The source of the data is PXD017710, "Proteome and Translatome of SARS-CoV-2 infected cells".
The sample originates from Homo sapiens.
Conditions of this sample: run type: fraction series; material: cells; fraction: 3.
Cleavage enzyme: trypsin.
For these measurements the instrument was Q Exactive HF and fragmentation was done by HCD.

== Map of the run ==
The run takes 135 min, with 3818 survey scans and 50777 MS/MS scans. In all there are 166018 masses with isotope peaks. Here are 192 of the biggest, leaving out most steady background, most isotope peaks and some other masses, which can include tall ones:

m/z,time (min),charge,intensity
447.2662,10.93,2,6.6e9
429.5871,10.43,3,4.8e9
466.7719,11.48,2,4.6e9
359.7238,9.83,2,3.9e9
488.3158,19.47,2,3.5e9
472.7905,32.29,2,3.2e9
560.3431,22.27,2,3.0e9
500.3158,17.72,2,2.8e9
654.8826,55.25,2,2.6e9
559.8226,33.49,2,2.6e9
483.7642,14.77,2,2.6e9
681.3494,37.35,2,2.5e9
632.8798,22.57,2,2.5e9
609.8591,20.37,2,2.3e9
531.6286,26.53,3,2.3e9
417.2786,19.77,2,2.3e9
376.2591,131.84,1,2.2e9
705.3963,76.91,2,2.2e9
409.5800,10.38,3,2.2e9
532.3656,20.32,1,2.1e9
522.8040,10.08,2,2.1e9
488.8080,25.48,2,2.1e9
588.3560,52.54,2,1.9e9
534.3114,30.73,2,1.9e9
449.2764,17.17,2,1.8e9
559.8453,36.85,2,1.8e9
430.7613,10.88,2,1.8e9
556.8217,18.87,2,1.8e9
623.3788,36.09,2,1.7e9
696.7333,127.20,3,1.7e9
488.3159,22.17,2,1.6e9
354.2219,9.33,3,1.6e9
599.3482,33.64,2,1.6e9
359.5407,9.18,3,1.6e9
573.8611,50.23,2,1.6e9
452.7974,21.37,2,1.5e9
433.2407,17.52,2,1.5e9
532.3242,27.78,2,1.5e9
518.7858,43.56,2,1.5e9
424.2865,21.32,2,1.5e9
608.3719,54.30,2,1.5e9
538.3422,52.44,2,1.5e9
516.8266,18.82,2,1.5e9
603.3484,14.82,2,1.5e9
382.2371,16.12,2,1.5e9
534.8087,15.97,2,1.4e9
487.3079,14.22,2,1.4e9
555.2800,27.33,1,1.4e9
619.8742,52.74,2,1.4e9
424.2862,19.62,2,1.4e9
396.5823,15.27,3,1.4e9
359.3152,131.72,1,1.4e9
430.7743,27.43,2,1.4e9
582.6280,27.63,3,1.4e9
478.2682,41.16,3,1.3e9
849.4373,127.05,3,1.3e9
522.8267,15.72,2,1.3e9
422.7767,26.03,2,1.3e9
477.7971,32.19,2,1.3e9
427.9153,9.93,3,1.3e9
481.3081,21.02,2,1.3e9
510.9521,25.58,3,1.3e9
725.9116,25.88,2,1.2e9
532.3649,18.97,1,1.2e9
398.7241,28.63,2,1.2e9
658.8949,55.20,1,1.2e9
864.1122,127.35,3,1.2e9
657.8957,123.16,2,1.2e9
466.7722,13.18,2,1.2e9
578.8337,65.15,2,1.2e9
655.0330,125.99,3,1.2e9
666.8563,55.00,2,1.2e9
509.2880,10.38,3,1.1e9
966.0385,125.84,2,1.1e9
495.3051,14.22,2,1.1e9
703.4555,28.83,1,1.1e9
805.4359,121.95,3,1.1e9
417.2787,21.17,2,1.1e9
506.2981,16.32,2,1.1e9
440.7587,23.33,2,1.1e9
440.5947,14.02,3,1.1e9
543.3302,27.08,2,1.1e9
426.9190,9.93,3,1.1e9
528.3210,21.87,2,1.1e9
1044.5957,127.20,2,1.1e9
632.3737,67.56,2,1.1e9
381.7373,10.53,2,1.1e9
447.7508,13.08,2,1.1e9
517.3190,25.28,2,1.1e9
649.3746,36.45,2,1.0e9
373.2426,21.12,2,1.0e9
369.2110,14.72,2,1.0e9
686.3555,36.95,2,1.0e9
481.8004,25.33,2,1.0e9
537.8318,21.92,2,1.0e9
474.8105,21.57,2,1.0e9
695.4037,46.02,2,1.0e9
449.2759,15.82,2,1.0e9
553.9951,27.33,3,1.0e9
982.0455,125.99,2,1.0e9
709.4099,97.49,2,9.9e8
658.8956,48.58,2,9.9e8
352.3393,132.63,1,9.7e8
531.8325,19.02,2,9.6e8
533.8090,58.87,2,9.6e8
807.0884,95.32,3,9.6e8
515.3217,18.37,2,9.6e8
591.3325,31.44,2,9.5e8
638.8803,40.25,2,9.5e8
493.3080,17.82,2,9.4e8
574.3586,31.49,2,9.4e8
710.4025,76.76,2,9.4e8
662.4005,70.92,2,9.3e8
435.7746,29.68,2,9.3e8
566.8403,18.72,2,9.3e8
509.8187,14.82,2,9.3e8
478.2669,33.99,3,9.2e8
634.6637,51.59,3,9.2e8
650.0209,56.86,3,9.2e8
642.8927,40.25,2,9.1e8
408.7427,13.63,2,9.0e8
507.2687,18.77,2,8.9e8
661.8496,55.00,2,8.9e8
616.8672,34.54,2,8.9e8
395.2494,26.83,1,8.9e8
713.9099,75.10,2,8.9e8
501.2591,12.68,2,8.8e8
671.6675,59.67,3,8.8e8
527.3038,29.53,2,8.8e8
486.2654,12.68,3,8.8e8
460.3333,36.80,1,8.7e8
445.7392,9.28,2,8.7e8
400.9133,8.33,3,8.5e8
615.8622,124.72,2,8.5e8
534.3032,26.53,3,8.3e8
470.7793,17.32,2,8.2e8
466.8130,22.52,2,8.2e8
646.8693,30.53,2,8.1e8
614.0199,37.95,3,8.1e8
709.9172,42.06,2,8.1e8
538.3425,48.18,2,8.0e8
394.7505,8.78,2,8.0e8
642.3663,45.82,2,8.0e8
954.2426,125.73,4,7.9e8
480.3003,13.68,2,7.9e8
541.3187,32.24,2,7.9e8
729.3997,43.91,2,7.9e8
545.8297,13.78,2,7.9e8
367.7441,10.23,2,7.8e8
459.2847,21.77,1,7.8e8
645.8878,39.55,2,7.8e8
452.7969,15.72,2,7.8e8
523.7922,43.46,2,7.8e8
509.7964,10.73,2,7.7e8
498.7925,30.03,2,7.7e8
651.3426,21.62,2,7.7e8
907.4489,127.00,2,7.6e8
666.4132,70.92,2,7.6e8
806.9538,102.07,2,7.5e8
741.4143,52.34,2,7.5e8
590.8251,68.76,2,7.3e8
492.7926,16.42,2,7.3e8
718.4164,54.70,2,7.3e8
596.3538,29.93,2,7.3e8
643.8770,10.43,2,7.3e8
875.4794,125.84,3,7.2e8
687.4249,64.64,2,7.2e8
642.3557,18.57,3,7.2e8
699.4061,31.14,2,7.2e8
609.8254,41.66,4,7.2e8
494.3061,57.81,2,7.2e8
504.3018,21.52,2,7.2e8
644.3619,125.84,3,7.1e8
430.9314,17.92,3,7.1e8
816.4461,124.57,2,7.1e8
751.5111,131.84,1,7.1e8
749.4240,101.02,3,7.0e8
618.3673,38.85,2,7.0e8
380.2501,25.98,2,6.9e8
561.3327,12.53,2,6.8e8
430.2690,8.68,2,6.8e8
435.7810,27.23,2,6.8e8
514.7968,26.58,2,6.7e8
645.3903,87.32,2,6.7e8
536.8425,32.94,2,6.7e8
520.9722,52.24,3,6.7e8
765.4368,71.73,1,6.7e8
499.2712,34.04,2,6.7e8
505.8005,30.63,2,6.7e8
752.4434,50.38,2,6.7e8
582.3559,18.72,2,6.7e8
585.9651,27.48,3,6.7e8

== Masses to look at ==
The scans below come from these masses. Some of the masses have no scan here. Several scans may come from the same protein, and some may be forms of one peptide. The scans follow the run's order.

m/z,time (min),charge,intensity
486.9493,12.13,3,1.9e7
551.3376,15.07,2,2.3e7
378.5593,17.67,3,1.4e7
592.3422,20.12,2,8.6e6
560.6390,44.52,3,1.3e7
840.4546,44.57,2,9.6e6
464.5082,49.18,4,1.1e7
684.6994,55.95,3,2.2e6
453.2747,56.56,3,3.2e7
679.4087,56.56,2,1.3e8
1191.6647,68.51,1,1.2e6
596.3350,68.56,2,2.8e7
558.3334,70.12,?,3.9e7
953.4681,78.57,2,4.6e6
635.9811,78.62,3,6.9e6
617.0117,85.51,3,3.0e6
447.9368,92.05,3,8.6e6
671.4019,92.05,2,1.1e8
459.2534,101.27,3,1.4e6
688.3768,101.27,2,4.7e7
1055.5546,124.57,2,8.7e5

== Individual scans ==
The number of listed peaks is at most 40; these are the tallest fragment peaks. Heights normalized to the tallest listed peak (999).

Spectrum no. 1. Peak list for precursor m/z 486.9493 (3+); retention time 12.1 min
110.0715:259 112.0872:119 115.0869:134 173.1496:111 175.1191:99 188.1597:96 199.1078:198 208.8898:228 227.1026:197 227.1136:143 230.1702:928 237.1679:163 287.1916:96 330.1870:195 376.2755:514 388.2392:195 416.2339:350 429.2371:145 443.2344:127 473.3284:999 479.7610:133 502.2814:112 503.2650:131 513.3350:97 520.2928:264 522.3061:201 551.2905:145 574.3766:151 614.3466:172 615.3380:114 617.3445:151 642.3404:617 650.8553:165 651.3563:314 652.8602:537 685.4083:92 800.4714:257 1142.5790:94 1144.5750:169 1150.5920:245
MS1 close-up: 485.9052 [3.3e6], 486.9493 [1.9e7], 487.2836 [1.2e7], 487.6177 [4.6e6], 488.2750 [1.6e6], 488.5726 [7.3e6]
Hits:
* (+229.16)-GESRPETPK(+229.16), probability 99%
Peak assignments: y1 (376.2755); y2 (473.3284); y2^2+ (237.1679); y3 (574.3766); y5 (800.4714); y7^2+ (522.3061); b1 (287.1916); b2 (416.2339); b3 (503.2650); b4^2+ (330.1870); b6^2+ (443.2344); y4-H2O (685.4083); b4-NH3 (642.3404); a2 (388.2392); int TP (199.1078); int PE (227.1026); imm. R-NH3 (112.0872); intact tag (230.1702)

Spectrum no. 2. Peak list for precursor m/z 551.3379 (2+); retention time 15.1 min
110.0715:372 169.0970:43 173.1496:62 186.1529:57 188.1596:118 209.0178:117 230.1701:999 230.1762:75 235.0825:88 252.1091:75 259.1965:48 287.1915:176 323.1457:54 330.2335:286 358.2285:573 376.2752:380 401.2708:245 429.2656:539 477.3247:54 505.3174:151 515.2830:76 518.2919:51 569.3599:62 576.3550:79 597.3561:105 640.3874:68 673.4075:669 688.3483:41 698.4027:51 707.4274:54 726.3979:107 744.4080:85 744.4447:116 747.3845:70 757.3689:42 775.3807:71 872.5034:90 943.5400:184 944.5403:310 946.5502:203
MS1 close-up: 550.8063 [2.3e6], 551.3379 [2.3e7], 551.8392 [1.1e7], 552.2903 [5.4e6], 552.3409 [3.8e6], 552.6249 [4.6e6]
Hits:
* (+229.16)-GAAPAEK(+229.16), probability 99%
Peak assignments: y1 (376.2752); y2 (505.3174); y3 (576.3550); y4 (673.4075); y5 (744.4447); b1 (287.1915); b2 (358.2285); b3 (429.2656); b5 (597.3561); b6 (726.3979); a1 (259.1965); a2 (330.2335); a3 (401.2708); a5 (569.3599); a6 (698.4027); int AP (169.0970); intact tag (230.1701)

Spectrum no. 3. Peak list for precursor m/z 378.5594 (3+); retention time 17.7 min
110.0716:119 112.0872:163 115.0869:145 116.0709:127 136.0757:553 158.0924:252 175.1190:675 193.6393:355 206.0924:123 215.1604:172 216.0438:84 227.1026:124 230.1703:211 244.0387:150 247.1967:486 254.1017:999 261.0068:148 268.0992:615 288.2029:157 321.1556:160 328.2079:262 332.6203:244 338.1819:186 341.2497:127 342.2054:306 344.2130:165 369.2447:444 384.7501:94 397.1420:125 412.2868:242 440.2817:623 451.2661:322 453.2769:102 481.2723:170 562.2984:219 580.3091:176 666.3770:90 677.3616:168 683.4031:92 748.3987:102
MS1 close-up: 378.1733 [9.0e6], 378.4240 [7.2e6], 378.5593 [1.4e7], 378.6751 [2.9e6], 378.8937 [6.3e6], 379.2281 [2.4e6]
Hits:
* (+229.16)-RAPELYR, probability 99%
Peak assignments: y1 (175.1190); y2 (338.1819); y3 (451.2661); y4 (580.3091); y5 (677.3616); y6 (748.3987); b1^2+ (193.6393); b4 (683.4031); b4^2+ (342.2054); y1-NH3 (158.0924); y2-NH3 (321.1556); y4-H2O (562.2984); b2-NH3 (440.2817); b4-NH3 (666.3770); int PE (227.1026); imm. R-NH3 (112.0872); imm. Y (136.0757); intact tag (230.1703)

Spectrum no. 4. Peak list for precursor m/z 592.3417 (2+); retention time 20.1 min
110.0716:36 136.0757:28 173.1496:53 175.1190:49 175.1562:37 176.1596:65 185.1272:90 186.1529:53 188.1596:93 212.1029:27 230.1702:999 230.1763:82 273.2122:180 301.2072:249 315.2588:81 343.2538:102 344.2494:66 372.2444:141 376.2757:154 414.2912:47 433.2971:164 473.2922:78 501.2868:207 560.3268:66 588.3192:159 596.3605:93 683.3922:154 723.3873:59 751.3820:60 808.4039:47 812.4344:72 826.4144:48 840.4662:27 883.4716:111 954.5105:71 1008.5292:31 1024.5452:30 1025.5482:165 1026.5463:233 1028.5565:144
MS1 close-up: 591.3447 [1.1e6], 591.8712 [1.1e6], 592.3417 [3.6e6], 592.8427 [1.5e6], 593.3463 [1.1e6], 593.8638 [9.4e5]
Hits:
* (+229.16)-AAESYGK(+229.16), probability 99%
Peak assignments: y1 (376.2757); y2 (433.2971); y3 (596.3605); y4 (683.3922); y5 (812.4344); y6 (883.4716); b1 (301.2072); b2 (372.2444); b3 (501.2868); b4 (588.3192); b5 (751.3820); b6 (808.4039); a1 (273.2122); a2 (344.2494); a3 (473.2922); a4 (560.3268); a5 (723.3873); imm. Y (136.0757); intact tag (230.1702)

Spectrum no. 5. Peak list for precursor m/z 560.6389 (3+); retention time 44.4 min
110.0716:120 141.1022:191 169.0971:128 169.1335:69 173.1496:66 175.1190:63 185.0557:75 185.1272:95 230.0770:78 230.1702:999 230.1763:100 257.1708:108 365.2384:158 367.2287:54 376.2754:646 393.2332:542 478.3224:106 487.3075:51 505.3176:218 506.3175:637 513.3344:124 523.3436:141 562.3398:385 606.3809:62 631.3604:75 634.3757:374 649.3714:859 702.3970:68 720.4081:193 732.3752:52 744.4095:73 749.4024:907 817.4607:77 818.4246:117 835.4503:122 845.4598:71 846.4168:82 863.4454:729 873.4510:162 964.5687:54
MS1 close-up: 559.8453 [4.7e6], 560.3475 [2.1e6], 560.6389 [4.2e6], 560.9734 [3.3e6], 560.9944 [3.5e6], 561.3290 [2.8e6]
Hits:
* (+229.16)-YLQDNPASGEK(+229.16), probability 99%
Peak assignments: y1 (376.2754); y2 (505.3176); y3 (562.3398); y4 (649.3714); y5 (720.4081); y6 (817.4607); b1 (393.2332); b2 (506.3175); b3 (634.3757); b4 (749.4024); b5 (863.4454); y2-H2O (487.3075); y4-H2O (631.3604); y5-H2O (702.3970); b4-NH3 (732.3752); b5-NH3 (846.4168); a1 (365.2384); a2 (478.3224); a3 (606.3809); a5 (835.4503); int PA-CO (141.1022); int PA (169.0971); int DN (230.0770); intact tag (230.1702)

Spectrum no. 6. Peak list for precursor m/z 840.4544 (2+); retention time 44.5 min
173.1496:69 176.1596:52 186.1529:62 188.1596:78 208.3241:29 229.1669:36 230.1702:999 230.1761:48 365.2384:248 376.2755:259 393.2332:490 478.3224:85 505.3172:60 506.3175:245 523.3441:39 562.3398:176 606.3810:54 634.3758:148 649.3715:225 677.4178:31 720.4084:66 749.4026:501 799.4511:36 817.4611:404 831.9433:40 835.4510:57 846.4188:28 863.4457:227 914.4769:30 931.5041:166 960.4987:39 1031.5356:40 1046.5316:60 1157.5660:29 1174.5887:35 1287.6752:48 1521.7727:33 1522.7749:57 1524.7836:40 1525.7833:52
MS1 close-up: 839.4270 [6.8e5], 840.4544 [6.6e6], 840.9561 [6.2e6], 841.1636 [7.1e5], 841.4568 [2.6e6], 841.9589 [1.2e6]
The same neutral mass as scan 5, at another charge and at about the same time. Shared peaks include that scan's b4, b5, y1, y2, y3, y4, y5 and y6.
Hits:
* (+229.16)-YLQDNPASGEK(+229.16), probability 99%
Peak assignments: y1 (376.2755); y2 (505.3172); y3 (562.3398); y4 (649.3715); y5 (720.4084); y6 (817.4611); y7 (931.5041); y8 (1046.5316); y9 (1174.5887); y10 (1287.6752); b1 (393.2332); b2 (506.3175); b3 (634.3758); b4 (749.4026); b5 (863.4457); b6 (960.4987); b7 (1031.5356); y6-H2O (799.4511); y7-NH3 (914.4769); b5-NH3 (846.4188); a1 (365.2384); a2 (478.3224); a3 (606.3810); a5 (835.4510); prec-NH3^2+ (831.9433); intact tag (230.1702)

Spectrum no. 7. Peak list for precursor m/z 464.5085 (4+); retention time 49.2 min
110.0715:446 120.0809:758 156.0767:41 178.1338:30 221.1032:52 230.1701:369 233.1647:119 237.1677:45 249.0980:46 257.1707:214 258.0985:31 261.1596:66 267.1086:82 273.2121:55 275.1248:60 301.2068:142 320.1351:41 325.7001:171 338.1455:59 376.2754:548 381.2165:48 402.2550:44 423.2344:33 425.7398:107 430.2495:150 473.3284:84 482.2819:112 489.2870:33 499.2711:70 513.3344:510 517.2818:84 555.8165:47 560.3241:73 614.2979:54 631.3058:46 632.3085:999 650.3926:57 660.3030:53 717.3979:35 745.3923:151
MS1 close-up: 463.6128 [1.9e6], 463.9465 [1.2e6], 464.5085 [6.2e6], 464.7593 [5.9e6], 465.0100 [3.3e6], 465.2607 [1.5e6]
Hits:
* (+229.16)-AESDLFLAEHHK(+229.16), probability 99%
Peak assignments: y1 (376.2754); y2 (513.3344); y2^2+ (257.1707); y3 (650.3926); y3^2+ (325.7001); y5^2+ (425.7398); y6^2+ (482.2819); y7^2+ (555.8165); b1 (301.2068); b2 (430.2495); b3 (517.2818); b4 (632.3085); b5 (745.3923); y4-H2O^2+ (381.2165); b3-H2O (499.2711); b4-H2O (614.2979); a1 (273.2121); a2 (402.2550); a3 (489.2870); a5 (717.3979); int LF-CO (233.1647); int EH-H2O (249.0980); int LF (261.1596); int EH (267.1086); int HH (275.1248); int AEH-H2O (320.1351); int AEH (338.1455); imm. H (110.0715); imm. F (120.0809); intact tag (230.1701)

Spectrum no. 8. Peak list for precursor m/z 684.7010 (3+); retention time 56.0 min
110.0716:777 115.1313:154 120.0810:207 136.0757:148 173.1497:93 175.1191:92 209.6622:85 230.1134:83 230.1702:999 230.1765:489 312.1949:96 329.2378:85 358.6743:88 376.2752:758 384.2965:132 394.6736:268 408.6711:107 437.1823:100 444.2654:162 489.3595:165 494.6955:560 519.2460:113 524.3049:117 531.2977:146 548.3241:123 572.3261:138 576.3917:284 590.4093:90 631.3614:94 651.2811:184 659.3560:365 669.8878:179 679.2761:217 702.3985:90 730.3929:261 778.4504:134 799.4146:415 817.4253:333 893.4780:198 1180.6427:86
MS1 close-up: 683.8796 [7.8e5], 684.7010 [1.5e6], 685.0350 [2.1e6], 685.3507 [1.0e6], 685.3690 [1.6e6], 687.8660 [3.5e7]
Hits:
* (+229.16)-VDSQASITQDSDSIK(+229.16), probability 99%
Peak assignments: y1 (376.2752); y2 (489.3595); y3 (576.3917); y5 (778.4504); y6 (893.4780); b1 (329.2378); b2 (444.2654); b3 (531.2977); b4 (659.3560); b5 (730.3929); b6 (817.4253); b6-H2O (799.4146); a4 (631.3614); a5 (702.3985); intact tag (230.1702)

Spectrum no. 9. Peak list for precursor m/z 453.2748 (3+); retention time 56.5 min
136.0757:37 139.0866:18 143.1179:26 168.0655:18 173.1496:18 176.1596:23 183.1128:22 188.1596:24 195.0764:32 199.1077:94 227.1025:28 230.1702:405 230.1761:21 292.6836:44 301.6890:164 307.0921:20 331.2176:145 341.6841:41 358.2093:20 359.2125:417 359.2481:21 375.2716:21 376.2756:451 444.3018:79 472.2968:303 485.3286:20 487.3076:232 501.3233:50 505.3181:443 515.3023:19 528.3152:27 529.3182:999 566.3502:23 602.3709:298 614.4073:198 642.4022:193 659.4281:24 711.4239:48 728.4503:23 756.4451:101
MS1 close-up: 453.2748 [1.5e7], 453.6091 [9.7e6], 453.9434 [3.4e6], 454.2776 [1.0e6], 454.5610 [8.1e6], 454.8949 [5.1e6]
Hits:
* (+229.16)-ELGLNPEK(+229.16), probability 99%
Peak assignments: y1 (376.2756); y2 (505.3181); y3 (602.3709); y3^2+ (301.6890); b1 (359.2125); b2 (472.2968); b3 (529.3182); b4 (642.4022); b5 (756.4451); y1-NH3 (359.2481); y2-H2O (487.3076); y3-H2O^2+ (292.6836); a1 (331.2176); a2 (444.3018); a3 (501.3233); a4 (614.4073); a5 (728.4503); int PE-CO (199.1077); int PE (227.1025); intact tag (230.1702)

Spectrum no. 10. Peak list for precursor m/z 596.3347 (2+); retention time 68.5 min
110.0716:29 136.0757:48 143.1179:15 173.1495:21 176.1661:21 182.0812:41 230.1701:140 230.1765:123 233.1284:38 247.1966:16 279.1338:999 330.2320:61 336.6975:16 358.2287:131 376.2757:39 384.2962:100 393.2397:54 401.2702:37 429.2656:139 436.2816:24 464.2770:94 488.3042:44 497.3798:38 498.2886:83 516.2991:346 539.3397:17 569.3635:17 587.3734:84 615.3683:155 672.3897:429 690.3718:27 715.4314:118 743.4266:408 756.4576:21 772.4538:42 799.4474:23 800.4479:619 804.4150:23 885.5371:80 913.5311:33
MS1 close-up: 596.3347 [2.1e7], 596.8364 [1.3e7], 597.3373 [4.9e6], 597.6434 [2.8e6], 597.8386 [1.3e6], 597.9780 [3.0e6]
Hits:
* (+229.16)-QASVGAGIPY, probability 99%
Peak assignments: y1 (182.0812); y2 (279.1338); b1 (358.2287); b2 (429.2656); b3 (516.2991); b4 (615.3683); b5 (672.3897); b6 (743.4266); b7 (800.4479); b8 (913.5311); b3-H2O (498.2886); a1 (330.2320); a2 (401.2702); a3 (488.3042); a4 (587.3734); a6 (715.4314); a7 (772.4538); a8 (885.5371); imm. Y (136.0757); intact tag (230.1701)

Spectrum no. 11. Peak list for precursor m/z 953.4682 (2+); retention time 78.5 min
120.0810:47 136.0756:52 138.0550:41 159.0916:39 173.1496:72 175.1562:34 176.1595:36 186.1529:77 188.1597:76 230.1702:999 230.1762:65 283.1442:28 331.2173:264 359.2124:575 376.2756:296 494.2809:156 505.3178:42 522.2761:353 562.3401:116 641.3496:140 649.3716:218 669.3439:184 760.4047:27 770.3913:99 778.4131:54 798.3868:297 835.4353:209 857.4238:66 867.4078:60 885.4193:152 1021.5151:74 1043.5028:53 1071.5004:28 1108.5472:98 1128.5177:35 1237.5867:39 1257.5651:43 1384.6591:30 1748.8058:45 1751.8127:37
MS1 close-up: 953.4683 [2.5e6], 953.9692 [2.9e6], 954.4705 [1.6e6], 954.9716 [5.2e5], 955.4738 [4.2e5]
Hits:
* (+229.16)-EYFESWGESGEK(+229.16), probability 99%
Peak assignments: y1 (376.2756); y2 (505.3178); y3 (562.3401); y4 (649.3716); y5 (778.4131); y6 (835.4353); y7 (1021.5151); y8 (1108.5472); y9 (1237.5867); y10 (1384.6591); b1 (359.2124); b2 (522.2761); b3 (669.3439); b4 (798.3868); b5 (885.4193); b6 (1071.5004); b7 (1128.5177); b8 (1257.5651); y5-H2O (760.4047); b5-H2O (867.4078); a1 (331.2173); a2 (494.2809); a3 (641.3496); a4 (770.3913); a5 (857.4238); a6 (1043.5028); imm. F (120.0810); imm. Y (136.0756); imm. W (159.0916); intact tag (230.1702)

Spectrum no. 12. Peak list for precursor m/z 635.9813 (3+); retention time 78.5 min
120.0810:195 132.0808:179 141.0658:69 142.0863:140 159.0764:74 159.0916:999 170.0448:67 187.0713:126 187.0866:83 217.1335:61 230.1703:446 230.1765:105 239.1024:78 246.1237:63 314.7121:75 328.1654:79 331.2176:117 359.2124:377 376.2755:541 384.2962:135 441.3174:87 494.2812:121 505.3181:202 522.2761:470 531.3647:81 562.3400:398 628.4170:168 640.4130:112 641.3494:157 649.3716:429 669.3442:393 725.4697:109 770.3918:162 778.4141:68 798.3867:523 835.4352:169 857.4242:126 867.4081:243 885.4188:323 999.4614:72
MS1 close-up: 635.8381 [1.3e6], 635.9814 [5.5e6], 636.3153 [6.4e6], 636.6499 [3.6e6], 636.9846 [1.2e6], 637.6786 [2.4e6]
The same neutral mass as scan 11, in a different charge state and at about the same time. The peaks in common include that scan's b4, b5, y1, y2, y3, y4, y5 and y6.
Hits:
* (+229.16)-EYFESWGESGEK(+229.16), probability 99%
Peak assignments: y1 (376.2755); y2 (505.3181); y3 (562.3400); y4 (649.3716); y5 (778.4141); y6 (835.4352); b1 (359.2124); b2 (522.2761); b3 (669.3442); b4 (798.3867); b5 (885.4188); b5-H2O (867.4081); a1 (331.2176); a2 (494.2812); a3 (641.3494); a4 (770.3918); a5 (857.4242); int GE-CO (159.0764); int GE (187.0713); imm. F (120.0810); imm. W (159.0916); intact tag (230.1703)

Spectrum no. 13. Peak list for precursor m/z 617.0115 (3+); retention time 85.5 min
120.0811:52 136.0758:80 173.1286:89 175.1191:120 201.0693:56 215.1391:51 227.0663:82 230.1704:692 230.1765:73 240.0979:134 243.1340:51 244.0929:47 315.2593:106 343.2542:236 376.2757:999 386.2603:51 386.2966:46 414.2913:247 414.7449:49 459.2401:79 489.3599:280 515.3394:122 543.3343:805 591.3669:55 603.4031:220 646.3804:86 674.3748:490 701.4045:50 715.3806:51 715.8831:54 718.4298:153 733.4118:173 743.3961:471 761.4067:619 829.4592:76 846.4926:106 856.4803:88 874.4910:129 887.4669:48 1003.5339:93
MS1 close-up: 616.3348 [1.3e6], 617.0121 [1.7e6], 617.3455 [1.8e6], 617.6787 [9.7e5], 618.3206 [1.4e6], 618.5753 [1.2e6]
Hits:
* (+229.16)-LAEMSLEQDNIK(+229.16), probability 99%
Peak assignments: y1 (376.2757); y2 (489.3599); y3 (603.4031); y4 (718.4298); y5 (846.4926); b1 (343.2542); b2 (414.2913); b3 (543.3343); b4 (674.3748); b5 (761.4067); b6 (874.4910); b7 (1003.5339); y4-NH3 (701.4045); y5-NH3 (829.4592); y5-H2O^2+ (414.7449); b5-H2O (743.3961); b6-H2O (856.4803); a1 (315.2593); a2 (386.2966); a3 (515.3394); a4 (646.3804); a5 (733.4118); int LE-CO (215.1391); int LE (243.1340); int QD (244.0929); intact tag (230.1704)

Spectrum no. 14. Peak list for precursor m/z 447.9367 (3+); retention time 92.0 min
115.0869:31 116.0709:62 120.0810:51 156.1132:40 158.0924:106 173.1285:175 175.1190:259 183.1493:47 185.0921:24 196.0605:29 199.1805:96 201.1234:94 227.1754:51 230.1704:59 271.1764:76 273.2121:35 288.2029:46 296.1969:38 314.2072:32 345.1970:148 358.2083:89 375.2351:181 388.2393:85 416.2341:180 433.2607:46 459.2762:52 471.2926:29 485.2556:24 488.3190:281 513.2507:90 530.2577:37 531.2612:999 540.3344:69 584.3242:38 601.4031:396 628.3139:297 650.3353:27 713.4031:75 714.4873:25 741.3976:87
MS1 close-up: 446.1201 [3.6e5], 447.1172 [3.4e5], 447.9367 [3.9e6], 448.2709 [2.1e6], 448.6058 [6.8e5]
Hits:
* (+229.16)-DADPILISLR, probability 99%
Peak assignments: y1 (175.1190); y2 (288.2029); y3 (375.2351); y4 (488.3190); y5 (601.4031); y6 (714.4873); b1 (345.1970); b2 (416.2341); b3 (531.2612); b4 (628.3139); b5 (741.3976); y1-NH3 (158.0924); y2-NH3 (271.1764); y3-NH3 (358.2083); y4-NH3 (471.2926); b3-H2O (513.2507); a2 (388.2393); a5 (713.4031); int IS-CO (173.1285); int IL-CO (199.1805); int IS (201.1234); int IL (227.1754); int LIS-H2O (296.1969); int LIS (314.2072); intact tag (230.1704)

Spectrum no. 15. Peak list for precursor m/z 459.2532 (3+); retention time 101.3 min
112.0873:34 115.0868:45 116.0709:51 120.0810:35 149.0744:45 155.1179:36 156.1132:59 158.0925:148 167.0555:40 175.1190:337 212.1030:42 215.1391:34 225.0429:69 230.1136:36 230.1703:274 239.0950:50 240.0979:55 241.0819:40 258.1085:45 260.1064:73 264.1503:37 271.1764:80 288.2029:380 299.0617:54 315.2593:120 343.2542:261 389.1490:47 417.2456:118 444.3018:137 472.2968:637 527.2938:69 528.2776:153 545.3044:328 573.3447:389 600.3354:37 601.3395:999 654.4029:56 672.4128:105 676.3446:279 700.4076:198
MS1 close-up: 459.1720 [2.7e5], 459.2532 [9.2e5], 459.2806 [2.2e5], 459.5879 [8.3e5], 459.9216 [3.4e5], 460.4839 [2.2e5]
Hits:
* (+229.16)-LEEVMQELR, probability 99%
Peak assignments: y1 (175.1190); y2 (288.2029); y3 (417.2456); y4 (545.3044); y5 (676.3446); b1 (343.2542); b2 (472.2968); b3 (601.3395); b4 (700.4076); y1-NH3 (158.0925); y2-NH3 (271.1764); y4-H2O (527.2938); y4-NH3 (528.2776); y4-H2O^2+ (264.1503); a1 (315.2593); a2 (444.3018); a3 (573.3447); a4 (672.4128); int QE-CO (230.1136); int QE-H2O (240.0979); int QE (258.1085); int MQ (260.1064); int MQE (389.1490); imm. R-NH3 (112.0873); intact tag (230.1703)

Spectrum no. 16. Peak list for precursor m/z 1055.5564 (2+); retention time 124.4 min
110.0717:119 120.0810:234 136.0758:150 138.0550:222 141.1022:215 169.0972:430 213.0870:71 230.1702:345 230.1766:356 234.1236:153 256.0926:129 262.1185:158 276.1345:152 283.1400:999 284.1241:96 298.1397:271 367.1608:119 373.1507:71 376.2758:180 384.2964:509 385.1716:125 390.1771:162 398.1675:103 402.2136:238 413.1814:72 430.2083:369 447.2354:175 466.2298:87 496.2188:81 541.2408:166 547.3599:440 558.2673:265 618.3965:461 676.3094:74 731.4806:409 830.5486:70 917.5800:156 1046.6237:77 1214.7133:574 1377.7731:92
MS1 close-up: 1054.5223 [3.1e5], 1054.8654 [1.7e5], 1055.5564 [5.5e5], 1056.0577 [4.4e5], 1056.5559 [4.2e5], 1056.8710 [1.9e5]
Hits: unknown

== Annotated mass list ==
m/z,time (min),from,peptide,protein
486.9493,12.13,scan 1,(+229.16)-GESRPETPK(+229.16),NIPBL
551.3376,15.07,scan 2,(+229.16)-GAAPAEK(+229.16),PREB
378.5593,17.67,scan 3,(+229.16)-RAPELYR,PREB
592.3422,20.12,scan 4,(+229.16)-AAESYGK(+229.16),GTF3C3
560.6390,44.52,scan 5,(+229.16)-YLQDNPASGEK(+229.16),CYP51A1
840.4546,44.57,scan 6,(+229.16)-YLQDNPASGEK(+229.16),CYP51A1
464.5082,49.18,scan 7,(+229.16)-AESDLFLAEHHK(+229.16),LRBA
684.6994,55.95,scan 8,(+229.16)-VDSQASITQDSDSIK(+229.16),NIPBL
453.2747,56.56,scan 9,(+229.16)-ELGLNPEK(+229.16),ACAT2
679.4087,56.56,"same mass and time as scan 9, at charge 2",(+229.16)-ELGLNPEK(+229.16),ACAT2
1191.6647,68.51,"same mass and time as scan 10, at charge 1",(+229.16)-QASVGAGIPY,ACAT2
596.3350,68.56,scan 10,(+229.16)-QASVGAGIPY,ACAT2
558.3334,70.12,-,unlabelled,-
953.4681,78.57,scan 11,(+229.16)-EYFESWGESGEK(+229.16),CYP51A1
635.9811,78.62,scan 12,(+229.16)-EYFESWGESGEK(+229.16),CYP51A1
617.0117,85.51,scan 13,(+229.16)-LAEMSLEQDNIK(+229.16),GTF3C3
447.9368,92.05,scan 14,(+229.16)-DADPILISLR,CORO1B
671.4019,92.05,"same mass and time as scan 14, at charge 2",(+229.16)-DADPILISLR,CORO1B
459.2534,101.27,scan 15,(+229.16)-LEEVMQELR,CORO1B
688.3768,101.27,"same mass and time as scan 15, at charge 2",(+229.16)-LEEVMQELR,CORO1B
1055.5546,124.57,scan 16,unlabelled,-

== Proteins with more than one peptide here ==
- Scans 1 and 8: 2 peptides of Nipped-B-like protein (NIPBL, Q6KC79). These scans cover residues 551-565 and 707-715 of its 2804 residues.
- Scans 2 and 3: 2 peptides of Guanine nucleotide-exchange factor SEC12 (PREB, Q9HCU5). These scans cover residues 5-11 and 120-126 of its 417 residues.
- Scans 4 and 13: 2 peptides of General transcription factor 3C polypeptide 3 (GTF3C3, Q9Y5Q9). These scans cover residues 223-234 and 475-481 of its 886 residues.
- Scans 5, 6, 11 and 12: 2 peptides of Lanosterol 14-alpha demethylase (CYP51A1, Q16850). These scans cover residues 187-198 and 432-442 of its 509 residues.
- Scans 9 and 10: 2 peptides of Acetyl-CoA acetyltransferase, cytosolic (ACAT2, Q9BWD1). These scans cover residues 72-81 and 334-341 of its 397 residues.
- Scans 14 and 15: 2 peptides of Coronin-1B (CORO1B, Q9BR76). These scans cover residues 384-393 and 453-461 of its 489 residues.